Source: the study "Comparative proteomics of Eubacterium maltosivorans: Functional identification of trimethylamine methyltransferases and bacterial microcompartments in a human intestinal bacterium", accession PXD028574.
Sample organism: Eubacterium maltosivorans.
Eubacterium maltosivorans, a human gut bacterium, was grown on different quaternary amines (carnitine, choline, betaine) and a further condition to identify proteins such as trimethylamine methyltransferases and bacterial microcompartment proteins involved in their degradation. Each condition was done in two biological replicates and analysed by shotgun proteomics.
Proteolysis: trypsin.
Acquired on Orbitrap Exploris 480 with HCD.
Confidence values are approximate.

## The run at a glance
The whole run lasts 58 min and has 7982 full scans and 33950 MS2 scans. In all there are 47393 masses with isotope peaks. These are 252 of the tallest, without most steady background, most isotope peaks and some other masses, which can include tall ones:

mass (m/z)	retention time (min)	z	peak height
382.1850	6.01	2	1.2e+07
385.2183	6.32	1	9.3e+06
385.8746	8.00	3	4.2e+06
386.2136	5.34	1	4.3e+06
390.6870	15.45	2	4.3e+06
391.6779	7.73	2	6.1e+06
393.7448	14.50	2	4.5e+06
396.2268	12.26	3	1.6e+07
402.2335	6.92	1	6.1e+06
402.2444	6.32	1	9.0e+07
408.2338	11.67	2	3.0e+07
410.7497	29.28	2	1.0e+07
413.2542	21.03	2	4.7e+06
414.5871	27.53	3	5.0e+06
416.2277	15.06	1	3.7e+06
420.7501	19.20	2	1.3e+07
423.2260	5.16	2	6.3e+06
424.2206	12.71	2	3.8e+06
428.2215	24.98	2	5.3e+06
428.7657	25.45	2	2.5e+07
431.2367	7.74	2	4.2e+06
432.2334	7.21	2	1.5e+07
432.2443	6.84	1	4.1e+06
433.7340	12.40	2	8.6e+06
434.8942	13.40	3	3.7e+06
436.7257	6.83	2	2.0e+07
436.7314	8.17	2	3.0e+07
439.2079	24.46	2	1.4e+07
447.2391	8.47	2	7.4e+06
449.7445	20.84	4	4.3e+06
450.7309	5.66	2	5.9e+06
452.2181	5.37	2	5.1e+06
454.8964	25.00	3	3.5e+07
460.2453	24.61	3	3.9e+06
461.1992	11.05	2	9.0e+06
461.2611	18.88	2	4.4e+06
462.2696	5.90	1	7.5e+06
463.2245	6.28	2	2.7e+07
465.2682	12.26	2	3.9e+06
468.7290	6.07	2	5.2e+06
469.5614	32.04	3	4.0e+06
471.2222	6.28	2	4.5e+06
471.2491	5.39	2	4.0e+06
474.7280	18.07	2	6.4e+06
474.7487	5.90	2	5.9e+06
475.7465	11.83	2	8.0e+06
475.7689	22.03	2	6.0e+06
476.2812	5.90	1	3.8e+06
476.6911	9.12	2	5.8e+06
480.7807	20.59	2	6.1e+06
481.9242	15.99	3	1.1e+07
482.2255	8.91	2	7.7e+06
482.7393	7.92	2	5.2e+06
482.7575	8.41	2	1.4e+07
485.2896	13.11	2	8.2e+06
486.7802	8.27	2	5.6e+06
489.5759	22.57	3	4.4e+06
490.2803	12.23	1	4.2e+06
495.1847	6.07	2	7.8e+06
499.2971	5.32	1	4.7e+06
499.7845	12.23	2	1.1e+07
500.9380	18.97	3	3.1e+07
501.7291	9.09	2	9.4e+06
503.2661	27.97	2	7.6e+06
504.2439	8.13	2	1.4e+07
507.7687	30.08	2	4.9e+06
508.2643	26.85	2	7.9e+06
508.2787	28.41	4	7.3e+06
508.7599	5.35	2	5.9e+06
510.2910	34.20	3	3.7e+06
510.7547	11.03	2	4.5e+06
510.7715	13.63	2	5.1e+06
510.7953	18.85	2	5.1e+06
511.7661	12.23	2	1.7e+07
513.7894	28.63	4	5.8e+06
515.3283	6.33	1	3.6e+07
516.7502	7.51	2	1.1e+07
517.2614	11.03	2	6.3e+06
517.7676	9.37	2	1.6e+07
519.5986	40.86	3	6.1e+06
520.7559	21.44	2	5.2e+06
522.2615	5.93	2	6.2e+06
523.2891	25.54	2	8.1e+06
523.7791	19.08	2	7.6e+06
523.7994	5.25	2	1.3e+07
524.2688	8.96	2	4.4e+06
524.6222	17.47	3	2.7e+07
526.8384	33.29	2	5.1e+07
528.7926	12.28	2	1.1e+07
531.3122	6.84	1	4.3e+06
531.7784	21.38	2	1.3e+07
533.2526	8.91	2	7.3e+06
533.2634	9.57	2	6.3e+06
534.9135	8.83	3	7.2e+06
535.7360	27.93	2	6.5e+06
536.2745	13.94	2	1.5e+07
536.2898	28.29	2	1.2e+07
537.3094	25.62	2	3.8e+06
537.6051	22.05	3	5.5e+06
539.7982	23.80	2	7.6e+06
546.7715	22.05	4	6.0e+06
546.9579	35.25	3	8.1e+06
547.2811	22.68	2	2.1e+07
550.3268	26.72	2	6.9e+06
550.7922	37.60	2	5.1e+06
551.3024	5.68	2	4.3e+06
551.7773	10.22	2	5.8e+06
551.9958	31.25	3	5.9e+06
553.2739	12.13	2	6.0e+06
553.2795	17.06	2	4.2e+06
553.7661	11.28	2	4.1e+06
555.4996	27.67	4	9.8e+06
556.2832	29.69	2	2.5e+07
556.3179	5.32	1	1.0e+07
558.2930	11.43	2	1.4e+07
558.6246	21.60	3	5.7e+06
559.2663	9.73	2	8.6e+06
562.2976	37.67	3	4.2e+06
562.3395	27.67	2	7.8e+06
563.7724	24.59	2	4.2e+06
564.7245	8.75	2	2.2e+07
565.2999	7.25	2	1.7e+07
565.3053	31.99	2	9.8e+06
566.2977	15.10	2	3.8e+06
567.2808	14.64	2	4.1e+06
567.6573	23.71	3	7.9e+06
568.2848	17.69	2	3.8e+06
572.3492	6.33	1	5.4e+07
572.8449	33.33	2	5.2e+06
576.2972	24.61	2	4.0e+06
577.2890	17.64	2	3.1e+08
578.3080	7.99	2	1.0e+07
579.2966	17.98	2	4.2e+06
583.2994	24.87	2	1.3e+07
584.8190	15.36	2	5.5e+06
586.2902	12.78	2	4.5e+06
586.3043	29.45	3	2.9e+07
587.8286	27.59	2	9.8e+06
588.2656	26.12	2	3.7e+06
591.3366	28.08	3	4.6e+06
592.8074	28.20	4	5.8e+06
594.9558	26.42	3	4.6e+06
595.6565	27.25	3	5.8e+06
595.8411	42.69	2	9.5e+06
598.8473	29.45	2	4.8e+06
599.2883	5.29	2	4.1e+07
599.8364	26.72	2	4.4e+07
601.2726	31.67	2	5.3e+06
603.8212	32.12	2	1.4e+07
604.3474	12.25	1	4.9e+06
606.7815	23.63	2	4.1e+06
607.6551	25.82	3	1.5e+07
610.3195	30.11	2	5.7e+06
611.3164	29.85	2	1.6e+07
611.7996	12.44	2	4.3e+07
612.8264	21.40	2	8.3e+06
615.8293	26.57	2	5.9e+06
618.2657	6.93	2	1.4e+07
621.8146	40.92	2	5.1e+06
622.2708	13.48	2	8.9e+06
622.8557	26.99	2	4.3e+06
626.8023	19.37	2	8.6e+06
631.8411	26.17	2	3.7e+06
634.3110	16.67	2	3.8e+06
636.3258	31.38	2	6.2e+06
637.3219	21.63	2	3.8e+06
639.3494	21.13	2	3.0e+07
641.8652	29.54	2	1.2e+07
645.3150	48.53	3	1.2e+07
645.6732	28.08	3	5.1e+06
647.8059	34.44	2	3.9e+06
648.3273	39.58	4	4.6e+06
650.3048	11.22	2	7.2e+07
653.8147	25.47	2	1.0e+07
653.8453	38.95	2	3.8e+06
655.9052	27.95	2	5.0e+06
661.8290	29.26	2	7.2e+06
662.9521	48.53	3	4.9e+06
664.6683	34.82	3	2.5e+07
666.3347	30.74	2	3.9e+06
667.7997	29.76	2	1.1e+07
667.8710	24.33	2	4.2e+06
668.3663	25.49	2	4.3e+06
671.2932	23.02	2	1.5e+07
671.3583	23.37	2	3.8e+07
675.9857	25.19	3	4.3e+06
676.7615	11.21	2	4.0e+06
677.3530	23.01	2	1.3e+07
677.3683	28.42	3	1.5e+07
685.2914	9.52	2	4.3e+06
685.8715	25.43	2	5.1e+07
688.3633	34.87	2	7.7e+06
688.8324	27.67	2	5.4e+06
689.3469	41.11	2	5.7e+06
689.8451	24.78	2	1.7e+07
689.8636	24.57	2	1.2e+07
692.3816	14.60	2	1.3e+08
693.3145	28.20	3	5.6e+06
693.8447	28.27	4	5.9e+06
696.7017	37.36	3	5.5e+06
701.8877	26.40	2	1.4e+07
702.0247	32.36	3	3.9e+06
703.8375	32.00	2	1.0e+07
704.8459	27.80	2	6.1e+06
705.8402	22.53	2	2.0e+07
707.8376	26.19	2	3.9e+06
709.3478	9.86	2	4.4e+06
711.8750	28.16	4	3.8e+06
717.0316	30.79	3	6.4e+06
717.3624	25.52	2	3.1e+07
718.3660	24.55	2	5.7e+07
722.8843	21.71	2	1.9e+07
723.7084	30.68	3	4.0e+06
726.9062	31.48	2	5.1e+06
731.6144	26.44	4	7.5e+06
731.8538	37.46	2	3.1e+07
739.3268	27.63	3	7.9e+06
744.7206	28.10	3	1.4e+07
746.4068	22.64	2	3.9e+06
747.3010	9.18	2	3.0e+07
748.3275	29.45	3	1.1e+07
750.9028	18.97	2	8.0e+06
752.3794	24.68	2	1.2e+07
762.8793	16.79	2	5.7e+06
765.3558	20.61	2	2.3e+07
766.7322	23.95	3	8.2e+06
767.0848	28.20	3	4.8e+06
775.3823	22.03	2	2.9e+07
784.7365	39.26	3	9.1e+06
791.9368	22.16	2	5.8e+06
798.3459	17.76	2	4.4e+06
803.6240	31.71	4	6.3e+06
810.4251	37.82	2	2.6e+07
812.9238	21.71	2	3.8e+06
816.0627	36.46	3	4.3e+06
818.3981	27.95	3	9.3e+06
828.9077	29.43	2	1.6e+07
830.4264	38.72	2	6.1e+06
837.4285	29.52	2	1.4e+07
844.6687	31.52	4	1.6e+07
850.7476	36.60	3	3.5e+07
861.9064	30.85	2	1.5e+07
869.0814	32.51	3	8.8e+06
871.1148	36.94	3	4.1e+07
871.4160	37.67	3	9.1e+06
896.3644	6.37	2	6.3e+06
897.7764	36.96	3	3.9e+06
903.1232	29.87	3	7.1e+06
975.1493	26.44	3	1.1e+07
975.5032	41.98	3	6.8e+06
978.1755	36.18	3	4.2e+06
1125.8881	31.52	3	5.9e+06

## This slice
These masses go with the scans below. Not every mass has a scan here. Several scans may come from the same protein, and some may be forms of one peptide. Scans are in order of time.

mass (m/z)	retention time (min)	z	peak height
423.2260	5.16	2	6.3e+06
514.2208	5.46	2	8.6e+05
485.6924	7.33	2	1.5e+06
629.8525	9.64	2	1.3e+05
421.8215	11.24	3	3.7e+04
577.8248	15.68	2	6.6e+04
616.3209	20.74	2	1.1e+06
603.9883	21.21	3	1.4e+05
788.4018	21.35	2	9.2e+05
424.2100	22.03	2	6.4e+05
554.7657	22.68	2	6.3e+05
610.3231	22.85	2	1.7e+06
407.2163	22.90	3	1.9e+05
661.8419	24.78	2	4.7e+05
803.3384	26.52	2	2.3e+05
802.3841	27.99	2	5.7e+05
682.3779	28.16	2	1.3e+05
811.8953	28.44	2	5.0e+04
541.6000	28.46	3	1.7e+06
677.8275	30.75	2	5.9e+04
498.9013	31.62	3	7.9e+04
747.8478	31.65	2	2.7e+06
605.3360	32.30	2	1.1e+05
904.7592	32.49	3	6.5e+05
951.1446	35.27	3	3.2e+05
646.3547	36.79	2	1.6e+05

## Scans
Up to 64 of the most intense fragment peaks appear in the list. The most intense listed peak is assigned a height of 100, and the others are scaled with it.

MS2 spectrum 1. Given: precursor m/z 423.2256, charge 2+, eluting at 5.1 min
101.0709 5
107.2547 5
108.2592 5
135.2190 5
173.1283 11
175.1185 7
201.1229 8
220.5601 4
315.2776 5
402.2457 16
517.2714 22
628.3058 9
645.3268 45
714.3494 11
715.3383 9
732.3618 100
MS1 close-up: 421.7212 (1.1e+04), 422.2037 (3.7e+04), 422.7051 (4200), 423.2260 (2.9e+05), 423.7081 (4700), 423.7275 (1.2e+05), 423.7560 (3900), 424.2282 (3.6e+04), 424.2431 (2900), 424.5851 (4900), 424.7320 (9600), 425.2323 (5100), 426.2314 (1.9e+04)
Interpreted peaks: Imm-Q (101.0709), a2 (173.1283), y1 (175.1185), b2 (201.1229), y3 (402.2457), y4 (517.2714), y5-NH3 (628.3058), y5 (645.3268), y6-H2O (714.3494), y6-NH3 (715.3383), y6 (732.3618)
Candidates, best first:
#1 ISQDQVR, probability 99%
Protein: Large ribosomal subunit protein uL11 (rplK, A0A4P9CCG9)

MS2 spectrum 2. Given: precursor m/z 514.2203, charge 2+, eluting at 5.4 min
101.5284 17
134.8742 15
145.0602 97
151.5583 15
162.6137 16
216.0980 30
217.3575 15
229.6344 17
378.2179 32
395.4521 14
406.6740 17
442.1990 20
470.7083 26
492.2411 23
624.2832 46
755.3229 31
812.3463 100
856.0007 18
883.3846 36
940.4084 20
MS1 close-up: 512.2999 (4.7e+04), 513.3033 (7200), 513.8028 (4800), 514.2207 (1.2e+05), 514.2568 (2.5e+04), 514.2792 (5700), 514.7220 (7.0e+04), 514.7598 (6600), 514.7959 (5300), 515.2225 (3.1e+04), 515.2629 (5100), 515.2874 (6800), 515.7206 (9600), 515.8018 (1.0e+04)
Interpreted peaks: b2 (145.0602), b3 (216.0980), y3 (378.2179), y7²⁺ (406.6740), y8²⁺ (442.1990), y9²⁺ (470.7083), y5 (624.2832), y6 (755.3229), y7 (812.3463), y8 (883.3846), y9 (940.4084)
Candidates, best first:
#1 SGAGMMDCKK, probability 99%
Protein: Elongation factor Ts (tsf, A0A2A5TA19)

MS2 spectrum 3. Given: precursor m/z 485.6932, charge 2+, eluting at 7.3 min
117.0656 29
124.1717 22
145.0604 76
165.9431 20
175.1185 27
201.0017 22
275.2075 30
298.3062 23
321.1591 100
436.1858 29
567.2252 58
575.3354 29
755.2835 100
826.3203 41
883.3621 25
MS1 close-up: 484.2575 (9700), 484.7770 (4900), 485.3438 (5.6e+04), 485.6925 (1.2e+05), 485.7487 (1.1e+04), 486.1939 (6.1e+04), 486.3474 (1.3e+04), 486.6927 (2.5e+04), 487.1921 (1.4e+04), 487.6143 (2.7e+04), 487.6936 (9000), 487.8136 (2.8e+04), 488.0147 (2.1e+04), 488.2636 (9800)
Against scan 2, this peptide measures about 57.05 Da lighter. The peaks in common include scan 2's b2. Shifted by that mass: scan 2's y3 to 321.1591 (y2 here), y5 to 567.2252 (y4 here), y7 to 755.2835 (y6 here), y8 to 826.3203 (y7 here).
Interpreted peaks: a2 (117.0656), b2 (145.0604), y2 (321.1591), y3 (436.1858), y4 (567.2252), y6 (755.2835), y7 (826.3203)
Candidates, best first:
#1 SGAGMMDC[Propionamide]K, probability 75%
Protein: Elongation factor Ts (tsf, A0A2A5TA19), if the peptide is right

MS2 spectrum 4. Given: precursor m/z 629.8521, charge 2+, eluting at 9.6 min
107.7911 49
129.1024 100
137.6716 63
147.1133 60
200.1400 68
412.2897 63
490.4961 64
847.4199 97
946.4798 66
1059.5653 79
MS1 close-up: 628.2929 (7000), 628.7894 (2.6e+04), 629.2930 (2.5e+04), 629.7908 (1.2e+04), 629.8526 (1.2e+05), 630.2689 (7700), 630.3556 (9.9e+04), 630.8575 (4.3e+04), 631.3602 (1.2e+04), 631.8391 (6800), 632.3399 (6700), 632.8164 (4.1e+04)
Interpreted peaks: y1-H2O (129.1024), y1 (147.1133), b2 (200.1400), b4 (412.2897), y8 (847.4199), y9 (946.4798), y10 (1059.5653)
Candidates, best first:
#1 KALVATDGDIQK, probability 90%
Protein: Elongation factor Ts (tsf, A0A2A5TA19)

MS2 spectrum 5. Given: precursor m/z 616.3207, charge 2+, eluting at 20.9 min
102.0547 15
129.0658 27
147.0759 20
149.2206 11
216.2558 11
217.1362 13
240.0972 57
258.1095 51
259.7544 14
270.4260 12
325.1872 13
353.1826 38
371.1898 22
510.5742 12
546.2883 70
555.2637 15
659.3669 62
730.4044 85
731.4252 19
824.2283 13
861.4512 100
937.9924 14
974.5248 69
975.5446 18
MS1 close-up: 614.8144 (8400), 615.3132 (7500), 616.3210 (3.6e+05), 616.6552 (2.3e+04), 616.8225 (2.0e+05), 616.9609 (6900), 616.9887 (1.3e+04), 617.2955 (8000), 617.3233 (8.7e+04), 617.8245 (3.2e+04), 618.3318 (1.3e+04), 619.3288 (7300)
Interpreted peaks: a1 (102.0547), b2-H2O (240.0972), b2 (258.1095), b3-H2O (353.1826), b3 (371.1898), y5 (546.2883), b5-H2O (555.2637), y6 (659.3669), y7 (730.4044), y8 (861.4512), y9 (974.5248)
Candidates, best first:
#1 EQIMAIGENVK, probability 99%
Protein: Elongation factor Ts (tsf, A0A2A5TA19)

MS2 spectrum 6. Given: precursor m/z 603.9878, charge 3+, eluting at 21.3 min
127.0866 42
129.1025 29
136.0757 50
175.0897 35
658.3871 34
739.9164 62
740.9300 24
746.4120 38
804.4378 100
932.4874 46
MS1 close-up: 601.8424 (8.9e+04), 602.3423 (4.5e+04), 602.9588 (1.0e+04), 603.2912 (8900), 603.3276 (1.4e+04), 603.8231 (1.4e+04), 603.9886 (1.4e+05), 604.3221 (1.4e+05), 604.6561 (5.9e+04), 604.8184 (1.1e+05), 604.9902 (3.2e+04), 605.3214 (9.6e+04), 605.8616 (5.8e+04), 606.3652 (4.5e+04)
Interpreted peaks: y1-H2O (129.1025), Imm-Y (136.0757), a2 (175.0897), y12²⁺ (658.3871), y13²⁺ (739.9164), y14²⁺ (804.4378)
Candidates, best first:
#1 AMEYLREQGLAATTKK, probability 60%
Protein: Elongation factor Ts (tsf, A0A2A5TA19), if the peptide is right

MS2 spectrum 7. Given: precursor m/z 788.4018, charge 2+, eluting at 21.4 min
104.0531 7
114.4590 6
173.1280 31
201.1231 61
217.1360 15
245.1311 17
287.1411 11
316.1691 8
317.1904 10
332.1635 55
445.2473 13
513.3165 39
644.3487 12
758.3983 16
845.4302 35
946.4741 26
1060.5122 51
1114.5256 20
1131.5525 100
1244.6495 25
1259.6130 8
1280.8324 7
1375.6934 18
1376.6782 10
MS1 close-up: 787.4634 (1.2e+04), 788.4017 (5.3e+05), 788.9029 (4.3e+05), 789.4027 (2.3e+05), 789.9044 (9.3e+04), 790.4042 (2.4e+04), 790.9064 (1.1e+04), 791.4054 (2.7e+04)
Interpreted peaks: Imm-M (104.0531), a2 (173.1280), b2 (201.1231), internal MI-CO (217.1360), internal MI (245.1311), internal MIA (316.1691), y3 (317.1904), b3 (332.1635), b4 (445.2473), y5 (513.3165), y6 (644.3487), y7 (758.3983), y8 (845.4302), y9 (946.4741), y10 (1060.5122), y11-NH3 (1114.5256), y11 (1131.5525), y12 (1244.6495), b12 (1259.6130), y13 (1375.6934)
Candidates, best first:
#1 TVMIANTSNMPVAAR, probability 99%
Protein: V-type ATP synthase alpha chain (atpA, A0A4P9C5I3)

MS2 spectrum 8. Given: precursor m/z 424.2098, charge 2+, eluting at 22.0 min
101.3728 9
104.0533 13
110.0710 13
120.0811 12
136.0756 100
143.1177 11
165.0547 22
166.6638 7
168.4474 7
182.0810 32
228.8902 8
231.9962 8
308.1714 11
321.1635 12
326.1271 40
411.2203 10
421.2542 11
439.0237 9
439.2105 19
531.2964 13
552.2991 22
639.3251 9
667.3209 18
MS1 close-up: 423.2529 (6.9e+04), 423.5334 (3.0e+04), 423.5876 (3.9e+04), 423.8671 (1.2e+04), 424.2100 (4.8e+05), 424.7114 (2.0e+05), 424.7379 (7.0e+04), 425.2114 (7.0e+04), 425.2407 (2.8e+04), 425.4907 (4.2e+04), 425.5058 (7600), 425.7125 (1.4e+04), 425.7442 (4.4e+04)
Interpreted peaks: Imm-M (104.0533), Imm-H (110.0710), Imm-Y (136.0756), y1 (182.0810), internal GHL (308.1714), b3 (326.1271), a4 (411.2203), internal GHLL (421.2542), b4 (439.2105), b5 (552.2991)
Candidates, best first:
#1 MGHLLNY, probability 95%
Protein: Riboflavin biosynthesis protein RibBA (ribBA, A0A4P9C723)

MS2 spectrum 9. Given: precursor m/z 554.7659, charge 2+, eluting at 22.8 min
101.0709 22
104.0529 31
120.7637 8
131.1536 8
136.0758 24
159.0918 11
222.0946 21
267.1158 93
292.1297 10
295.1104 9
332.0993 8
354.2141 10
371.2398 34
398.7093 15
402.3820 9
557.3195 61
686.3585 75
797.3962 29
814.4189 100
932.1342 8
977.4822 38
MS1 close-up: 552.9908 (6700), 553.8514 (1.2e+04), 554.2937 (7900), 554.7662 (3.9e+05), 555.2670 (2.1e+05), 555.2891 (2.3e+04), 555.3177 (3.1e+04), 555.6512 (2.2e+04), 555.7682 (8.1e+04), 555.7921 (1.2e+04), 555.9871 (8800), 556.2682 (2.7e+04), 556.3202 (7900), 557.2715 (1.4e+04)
Interpreted peaks: Imm-Q (101.0709), Imm-M (104.0529), Imm-Y (136.0758), Imm-W (159.0918), a2 (267.1158), internal YQ (292.1297), b2 (295.1104), y3-NH3 (354.2141), y3 (371.2398), y6-H2O²⁺ (398.7093), y4 (557.3195), y5 (686.3585), y6-NH3 (797.3962), y6 (814.4189), y7 (977.4822)
Candidates, best first:
#1 MYQEWPVR, probability 99%
Protein: V-type ATP synthase alpha chain (atpA, A0A4P9C5I3)

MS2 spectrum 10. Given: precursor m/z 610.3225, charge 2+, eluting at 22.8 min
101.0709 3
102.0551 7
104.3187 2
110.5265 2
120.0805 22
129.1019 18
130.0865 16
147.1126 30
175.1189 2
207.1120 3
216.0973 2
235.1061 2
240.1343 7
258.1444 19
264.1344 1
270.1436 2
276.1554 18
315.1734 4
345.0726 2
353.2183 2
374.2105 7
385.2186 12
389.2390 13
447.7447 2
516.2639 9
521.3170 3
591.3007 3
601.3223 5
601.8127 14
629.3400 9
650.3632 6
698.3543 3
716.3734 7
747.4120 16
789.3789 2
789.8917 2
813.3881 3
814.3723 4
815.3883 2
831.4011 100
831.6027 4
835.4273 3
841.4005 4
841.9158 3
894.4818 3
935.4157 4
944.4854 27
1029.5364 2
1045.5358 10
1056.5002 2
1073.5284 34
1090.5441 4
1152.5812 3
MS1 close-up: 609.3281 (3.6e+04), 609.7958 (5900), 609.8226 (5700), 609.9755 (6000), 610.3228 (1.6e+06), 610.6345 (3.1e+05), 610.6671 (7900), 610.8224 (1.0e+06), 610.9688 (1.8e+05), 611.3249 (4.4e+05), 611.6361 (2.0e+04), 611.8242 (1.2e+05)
Interpreted peaks: Imm-E (102.0551), y1-H2O (129.1019), y1-NH3 (130.0865), y1 (147.1126), y2-H2O (258.1444), y2 (276.1554), b5²⁺ (315.1734), b3 (385.2186), y3 (389.2390), b4 (516.2639), y5 (591.3007), precursor-NH3²⁺ (601.8127), b5 (629.3400), b6 (716.3734), b7-H2O (813.3881), b7-NH3 (814.3723), b7 (831.4011), y7 (835.4273), b8 (944.4854), a9 (1045.5358), b9-NH3 (1056.5002), b9 (1073.5284)
Candidates, best first:
#1 RIDMISDIEK, probability 99%
Protein: Ribose 5-phosphate isomerase B (rpiB, A0A4P9C8J3)
Looks chimeric with: FSQADKEEFPEAFKR (3+), giving y1 (175.1189), b2 (235.1061), y4 (521.3170), y5 (650.3632), y6 (747.4120), y7 (894.4818), b8 (935.4157)

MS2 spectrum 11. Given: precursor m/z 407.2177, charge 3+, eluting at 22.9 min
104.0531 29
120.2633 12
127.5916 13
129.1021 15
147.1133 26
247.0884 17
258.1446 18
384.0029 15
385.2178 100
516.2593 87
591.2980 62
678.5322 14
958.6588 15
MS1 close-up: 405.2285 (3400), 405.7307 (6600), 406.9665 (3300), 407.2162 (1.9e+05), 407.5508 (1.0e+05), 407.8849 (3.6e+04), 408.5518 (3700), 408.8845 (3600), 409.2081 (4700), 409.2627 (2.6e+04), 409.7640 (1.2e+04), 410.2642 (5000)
Same neutral mass as scan 10, in a different charge state and at about the same time. Recurring here: that scan's b3, b4, y1 and y5.
Interpreted peaks: Imm-M (104.0531), y1-H2O (129.1021), y1 (147.1133), y2-H2O (258.1446), b3 (385.2178), b4 (516.2593), y5 (591.2980)
Candidates, best first:
#1 RIDMISDIEK, probability 90%
Protein: Ribose 5-phosphate isomerase B (rpiB, A0A4P9C8J3)

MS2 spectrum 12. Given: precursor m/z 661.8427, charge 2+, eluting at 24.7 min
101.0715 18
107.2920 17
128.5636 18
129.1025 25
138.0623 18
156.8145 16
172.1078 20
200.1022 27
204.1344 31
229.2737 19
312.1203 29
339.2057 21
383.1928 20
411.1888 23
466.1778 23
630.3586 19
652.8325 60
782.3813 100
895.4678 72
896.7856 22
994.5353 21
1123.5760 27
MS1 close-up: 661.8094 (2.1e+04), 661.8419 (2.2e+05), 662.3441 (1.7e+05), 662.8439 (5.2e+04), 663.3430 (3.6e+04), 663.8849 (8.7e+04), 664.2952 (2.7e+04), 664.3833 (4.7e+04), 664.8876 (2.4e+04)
Interpreted peaks: a1 (101.0715), y1-H2O (129.1025), a2 (172.1078), b2 (200.1022), y2 (204.1344), b3-NH3 (312.1203), b4-NH3 (411.1888), precursor-H2O²⁺ (652.8325), y6 (782.3813), y7 (895.4678), y8 (994.5353), y9 (1123.5760)
Candidates, best first:
#1 QAEVIC[Propionamide]QYLGK, probability 70%
Protein: Single-stranded DNA-binding protein (CPZ25_013170, A0A4P9CBM4), if the peptide is right

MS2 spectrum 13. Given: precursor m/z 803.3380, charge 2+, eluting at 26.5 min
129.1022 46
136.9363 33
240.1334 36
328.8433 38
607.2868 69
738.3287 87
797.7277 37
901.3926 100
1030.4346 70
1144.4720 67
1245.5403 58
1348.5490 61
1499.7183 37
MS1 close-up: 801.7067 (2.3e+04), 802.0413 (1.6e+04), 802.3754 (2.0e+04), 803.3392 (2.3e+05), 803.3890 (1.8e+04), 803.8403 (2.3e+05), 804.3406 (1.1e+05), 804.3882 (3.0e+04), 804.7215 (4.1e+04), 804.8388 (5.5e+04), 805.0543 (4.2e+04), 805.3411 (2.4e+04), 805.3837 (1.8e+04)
Interpreted peaks: b3-H2O (240.1334), y5 (607.2868), y6 (738.3287), y7 (901.3926), y8 (1030.4346), y9 (1144.4720), y10 (1245.5403), y11 (1348.5490)
Candidates, best first:
#1 GSLCTNEYMAEMTR, probability 99%
Protein: Ribose 5-phosphate isomerase B (rpiB, A0A4P9C8J3)

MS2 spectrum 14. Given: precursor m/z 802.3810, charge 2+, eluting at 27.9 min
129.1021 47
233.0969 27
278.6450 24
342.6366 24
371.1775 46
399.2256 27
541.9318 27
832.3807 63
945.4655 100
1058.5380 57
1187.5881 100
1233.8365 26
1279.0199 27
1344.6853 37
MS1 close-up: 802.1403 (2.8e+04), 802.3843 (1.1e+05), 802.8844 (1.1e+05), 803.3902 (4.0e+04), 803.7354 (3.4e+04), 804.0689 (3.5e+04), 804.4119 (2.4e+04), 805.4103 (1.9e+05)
Interpreted peaks: a2 (233.0969), internal GVEI (399.2256), y7 (832.3807), y8 (945.4655), y9 (1058.5380), y10 (1187.5881)
Candidates, best first:
#1 EMGVEIIEEDNGIR, probability 90%
Protein: UDP-N-acetylglucosamine 1-carboxyvinyltransferase (murA, A0A4P9CA44)

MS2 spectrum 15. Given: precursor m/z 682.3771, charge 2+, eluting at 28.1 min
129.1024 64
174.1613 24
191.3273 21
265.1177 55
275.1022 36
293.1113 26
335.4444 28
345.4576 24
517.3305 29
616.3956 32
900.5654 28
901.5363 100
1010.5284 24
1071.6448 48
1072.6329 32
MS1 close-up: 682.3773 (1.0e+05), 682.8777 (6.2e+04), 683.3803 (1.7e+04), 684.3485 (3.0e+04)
Interpreted peaks: y1-H2O (129.1024), a2 (265.1177), b2-H2O (275.1022), b2 (293.1113), y4 (517.3305), y5 (616.3956), y8 (901.5363), y10 (1071.6448)
Candidates, best first:
#1 EYGLGDIVELKK, probability 90%
Protein: DUF951 domain-containing protein (CPZ25_013180, A0A4P9C9I3)

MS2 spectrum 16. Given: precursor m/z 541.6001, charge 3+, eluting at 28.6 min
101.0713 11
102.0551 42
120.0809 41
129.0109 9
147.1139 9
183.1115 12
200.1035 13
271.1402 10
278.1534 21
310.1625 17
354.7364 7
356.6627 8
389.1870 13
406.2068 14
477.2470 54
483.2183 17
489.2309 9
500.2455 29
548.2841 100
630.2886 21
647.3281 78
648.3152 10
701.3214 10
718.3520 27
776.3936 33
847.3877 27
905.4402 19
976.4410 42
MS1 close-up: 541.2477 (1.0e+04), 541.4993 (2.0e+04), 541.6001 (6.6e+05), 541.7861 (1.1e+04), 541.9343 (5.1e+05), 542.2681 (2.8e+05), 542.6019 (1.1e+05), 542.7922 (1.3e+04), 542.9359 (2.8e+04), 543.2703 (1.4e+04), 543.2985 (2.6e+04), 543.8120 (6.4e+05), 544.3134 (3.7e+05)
Interpreted peaks: Imm-Q (101.0713), Imm-E (102.0551), b2-H2O²⁺ (120.0809), y1 (147.1139), internal AQ (200.1035), internal AAQ (271.1402), y2 (278.1534), y3-NH3 (389.1870), y3 (406.2068), y4 (477.2470), b4-NH3 (483.2183), b4 (500.2455), y5 (548.2841), b5-NH3 (630.2886), b6-NH3 (701.3214), b6 (718.3520), y7 (776.3936), b7 (847.3877), y8 (905.4402), b8 (976.4410)
Candidates, best first:
#1 KQENFAEEVAAQMK, probability 99%
Protein: Elongation factor Ts (tsf, A0A2A5TA19)

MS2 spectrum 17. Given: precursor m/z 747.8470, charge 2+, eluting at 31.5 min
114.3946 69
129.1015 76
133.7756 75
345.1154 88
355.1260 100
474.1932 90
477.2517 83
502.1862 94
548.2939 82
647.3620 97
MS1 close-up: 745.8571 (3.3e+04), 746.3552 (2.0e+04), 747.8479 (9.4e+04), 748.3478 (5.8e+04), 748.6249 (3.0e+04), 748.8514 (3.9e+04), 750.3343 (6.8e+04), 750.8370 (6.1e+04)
Interpreted peaks: y1-H2O (129.1015), b3-NH3 (355.1260), y4 (477.2517), b4-NH3 (502.1862), y5 (548.2939), y6 (647.3620)
Candidates, best first:
#1 QENFAEEVAAQMK, probability 90%
Protein: Elongation factor Ts (tsf, A0A2A5TA19)

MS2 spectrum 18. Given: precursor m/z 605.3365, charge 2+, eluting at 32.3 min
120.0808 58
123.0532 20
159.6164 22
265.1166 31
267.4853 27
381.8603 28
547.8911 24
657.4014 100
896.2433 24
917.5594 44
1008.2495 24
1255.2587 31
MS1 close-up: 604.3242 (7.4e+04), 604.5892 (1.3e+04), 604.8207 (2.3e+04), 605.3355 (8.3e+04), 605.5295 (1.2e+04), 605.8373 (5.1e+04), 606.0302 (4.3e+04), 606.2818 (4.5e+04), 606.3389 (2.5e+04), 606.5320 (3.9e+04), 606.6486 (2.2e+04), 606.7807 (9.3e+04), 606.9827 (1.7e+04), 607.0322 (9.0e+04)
Interpreted peaks: Imm-F (120.0808), a2 (265.1166), y6 (657.4014), y8 (917.5594)
Candidates, best first:
#1 EYFIGAQILR, probability 60%
Protein: Riboflavin biosynthesis protein RibBA (ribBA, A0A4P9C723), if the peptide is right

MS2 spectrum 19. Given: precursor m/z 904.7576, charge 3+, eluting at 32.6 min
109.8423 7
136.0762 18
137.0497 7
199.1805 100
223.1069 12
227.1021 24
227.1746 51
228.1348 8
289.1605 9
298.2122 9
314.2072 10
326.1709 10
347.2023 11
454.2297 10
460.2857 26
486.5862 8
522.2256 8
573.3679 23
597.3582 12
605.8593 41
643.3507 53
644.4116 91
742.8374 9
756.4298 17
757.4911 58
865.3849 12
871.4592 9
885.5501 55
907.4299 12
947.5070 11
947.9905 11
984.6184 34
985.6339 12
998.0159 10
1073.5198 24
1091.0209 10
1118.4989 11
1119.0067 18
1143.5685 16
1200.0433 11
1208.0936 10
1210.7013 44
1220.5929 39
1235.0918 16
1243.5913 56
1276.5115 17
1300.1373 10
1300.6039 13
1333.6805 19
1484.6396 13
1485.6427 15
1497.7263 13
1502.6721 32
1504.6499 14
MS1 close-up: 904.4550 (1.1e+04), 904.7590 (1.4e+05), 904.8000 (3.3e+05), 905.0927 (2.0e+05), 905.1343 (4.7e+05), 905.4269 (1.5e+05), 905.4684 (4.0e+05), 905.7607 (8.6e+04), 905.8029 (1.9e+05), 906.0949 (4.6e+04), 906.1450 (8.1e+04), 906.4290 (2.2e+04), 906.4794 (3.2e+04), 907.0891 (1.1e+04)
Interpreted peaks: Imm-Y (136.0762), a2 (199.1805), b2 (227.1746), y3 (289.1605), b3 (314.2072), internal DIP (326.1709), y6 (643.3507), y7 (756.4298), y8 (871.4592), y16²⁺ (907.4299), y10 (1073.5198), y20²⁺ (1118.4989), y20²⁺ 13C (1119.0067), y21²⁺ (1200.0433), y11 (1220.5929), y12 (1333.6805)
Candidates, best first:
#1 ILSYGSDYDTTYIFSDDIPEKGGR, probability 90%
Protein: Hydrolase (CPZ25_008270, A0A4P9C7H4)
Looks chimeric with: IIAEYQTHEGDTGSPEVQIAILTAR (3+), giving b3 (298.2122), y3 (347.2023), y4 (460.2857), y5 (573.3679), y6 (644.4116), y7 (757.4911), y8 (885.5501), y9 (984.6184), b14 (1502.6721)

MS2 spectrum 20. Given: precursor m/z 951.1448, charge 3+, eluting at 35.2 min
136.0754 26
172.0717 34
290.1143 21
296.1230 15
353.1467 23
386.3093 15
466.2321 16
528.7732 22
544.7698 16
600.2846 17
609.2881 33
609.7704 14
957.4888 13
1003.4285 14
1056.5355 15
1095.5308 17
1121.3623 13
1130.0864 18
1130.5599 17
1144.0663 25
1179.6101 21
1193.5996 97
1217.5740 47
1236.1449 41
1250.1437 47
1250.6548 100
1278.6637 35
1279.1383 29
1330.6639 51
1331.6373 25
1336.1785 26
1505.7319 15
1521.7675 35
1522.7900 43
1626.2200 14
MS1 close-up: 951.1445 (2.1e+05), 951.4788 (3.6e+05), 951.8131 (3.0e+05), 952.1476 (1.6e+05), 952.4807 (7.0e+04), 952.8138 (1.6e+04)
Interpreted peaks: Imm-Y (136.0754), internal GN (172.0717), y2 (296.1230), y3 (353.1467), y4 (466.2321), b11²⁺ (544.7698), b12-H2O²⁺ (600.2846), b12²⁺ (609.2881), b21²⁺ (1144.0663), b22²⁺ (1193.5996), b12 (1217.5740), b23²⁺ (1250.1437), b23²⁺ 13C (1250.6548), b24²⁺ (1278.6637), b13 (1330.6639), y13 (1521.7675), b15-H2O (1522.7900)
Candidates, best first:
#1 TLANRETGSGTEIPLFDDRNVVIGNY, probability 90%
Protein: Hydrolase (CPZ25_008270, A0A4P9C7H4)

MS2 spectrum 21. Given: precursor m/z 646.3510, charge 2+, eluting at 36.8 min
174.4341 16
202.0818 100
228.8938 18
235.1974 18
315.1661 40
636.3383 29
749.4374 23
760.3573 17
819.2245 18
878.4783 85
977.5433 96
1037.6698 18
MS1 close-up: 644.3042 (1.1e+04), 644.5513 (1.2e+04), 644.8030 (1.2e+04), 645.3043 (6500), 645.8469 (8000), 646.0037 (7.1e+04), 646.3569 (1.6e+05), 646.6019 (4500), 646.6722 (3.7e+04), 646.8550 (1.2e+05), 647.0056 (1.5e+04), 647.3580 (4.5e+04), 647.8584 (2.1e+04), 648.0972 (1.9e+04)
Interpreted peaks: b2 (202.0818), b3 (315.1661), y5 (636.3383), y6 (749.4374), y7 (878.4783), y8 (977.5433)
Candidates, best first:
#1 SNIVEISNLFR, probability 99%
Protein: Acetolactate synthase small subunit (CPZ25_006610, A0A4P9C6H8)

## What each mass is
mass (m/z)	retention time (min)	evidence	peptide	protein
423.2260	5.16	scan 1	ISQDQVR	rplK
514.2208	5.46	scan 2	SGAGMMDCKK	tsf
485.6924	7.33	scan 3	SGAGMMDC[Propionamide]K (uncertain)	tsf, if the peptide is right
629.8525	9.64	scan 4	KALVATDGDIQK	tsf
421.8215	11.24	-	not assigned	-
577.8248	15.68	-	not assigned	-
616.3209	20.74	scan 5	EQIMAIGENVK	tsf
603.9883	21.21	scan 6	AMEYLREQGLAATTKK (uncertain)	tsf, if the peptide is right
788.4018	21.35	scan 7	TVMIANTSNMPVAAR	atpA
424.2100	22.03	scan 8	MGHLLNY	ribBA
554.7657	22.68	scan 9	MYQEWPVR	atpA
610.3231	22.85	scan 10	RIDMISDIEK	rpiB
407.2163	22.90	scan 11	RIDMISDIEK	rpiB
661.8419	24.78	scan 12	QAEVIC[Propionamide]QYLGK (uncertain)	Single-stranded DNA-binding protein (A0A4P9CBM4), if the peptide is right
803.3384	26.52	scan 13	GSLCTNEYMAEMTR	rpiB
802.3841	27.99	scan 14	EMGVEIIEEDNGIR	murA
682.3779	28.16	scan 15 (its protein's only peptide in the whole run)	EYGLGDIVELKK	DUF951 domain-containing protein (A0A4P9C9I3) (rests on one peptide)
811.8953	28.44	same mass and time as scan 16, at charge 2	KQENFAEEVAAQMK	tsf
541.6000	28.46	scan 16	KQENFAEEVAAQMK	tsf
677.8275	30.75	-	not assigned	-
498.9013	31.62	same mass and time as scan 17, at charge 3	QENFAEEVAAQMK	tsf
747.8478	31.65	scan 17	QENFAEEVAAQMK	tsf
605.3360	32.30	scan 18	EYFIGAQILR (uncertain)	ribBA, if the peptide is right
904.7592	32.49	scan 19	ILSYGSDYDTTYIFSDDIPEKGGR	Hydrolase (A0A4P9C7H4)
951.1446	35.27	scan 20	TLANRETGSGTEIPLFDDRNVVIGNY	Hydrolase (A0A4P9C7H4)
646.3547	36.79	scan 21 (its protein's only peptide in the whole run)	SNIVEISNLFR	Acetolactate synthase small subunit (A0A4P9C6H8) (rests on one peptide)

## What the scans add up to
- Scans 2, 4, 5, 16 and 17: 5 peptides of Elongation factor Ts (tsf, A0A2A5TA19). These scans cover residues 13-33, 174-184 and 200-213 of its 213 residues. Scans 3 and 6 may belong here too.
- Scans 7 and 9: 2 peptides of V-type ATP synthase alpha chain (atpA, A0A4P9C5I3). These scans cover residues 195-202 and 297-311 of its 595 residues.
- Scans 10, 11 and 13: 2 peptides of Ribose 5-phosphate isomerase B (rpiB, A0A4P9C8J3). These scans cover residues 83-96 and 136-145 of its 149 residues.
- Scans 19 and 20: 2 peptides of Hydrolase (CPZ25_008270, A0A4P9C7H4). These scans cover residues 55-78 and 206-231 of its 231 residues.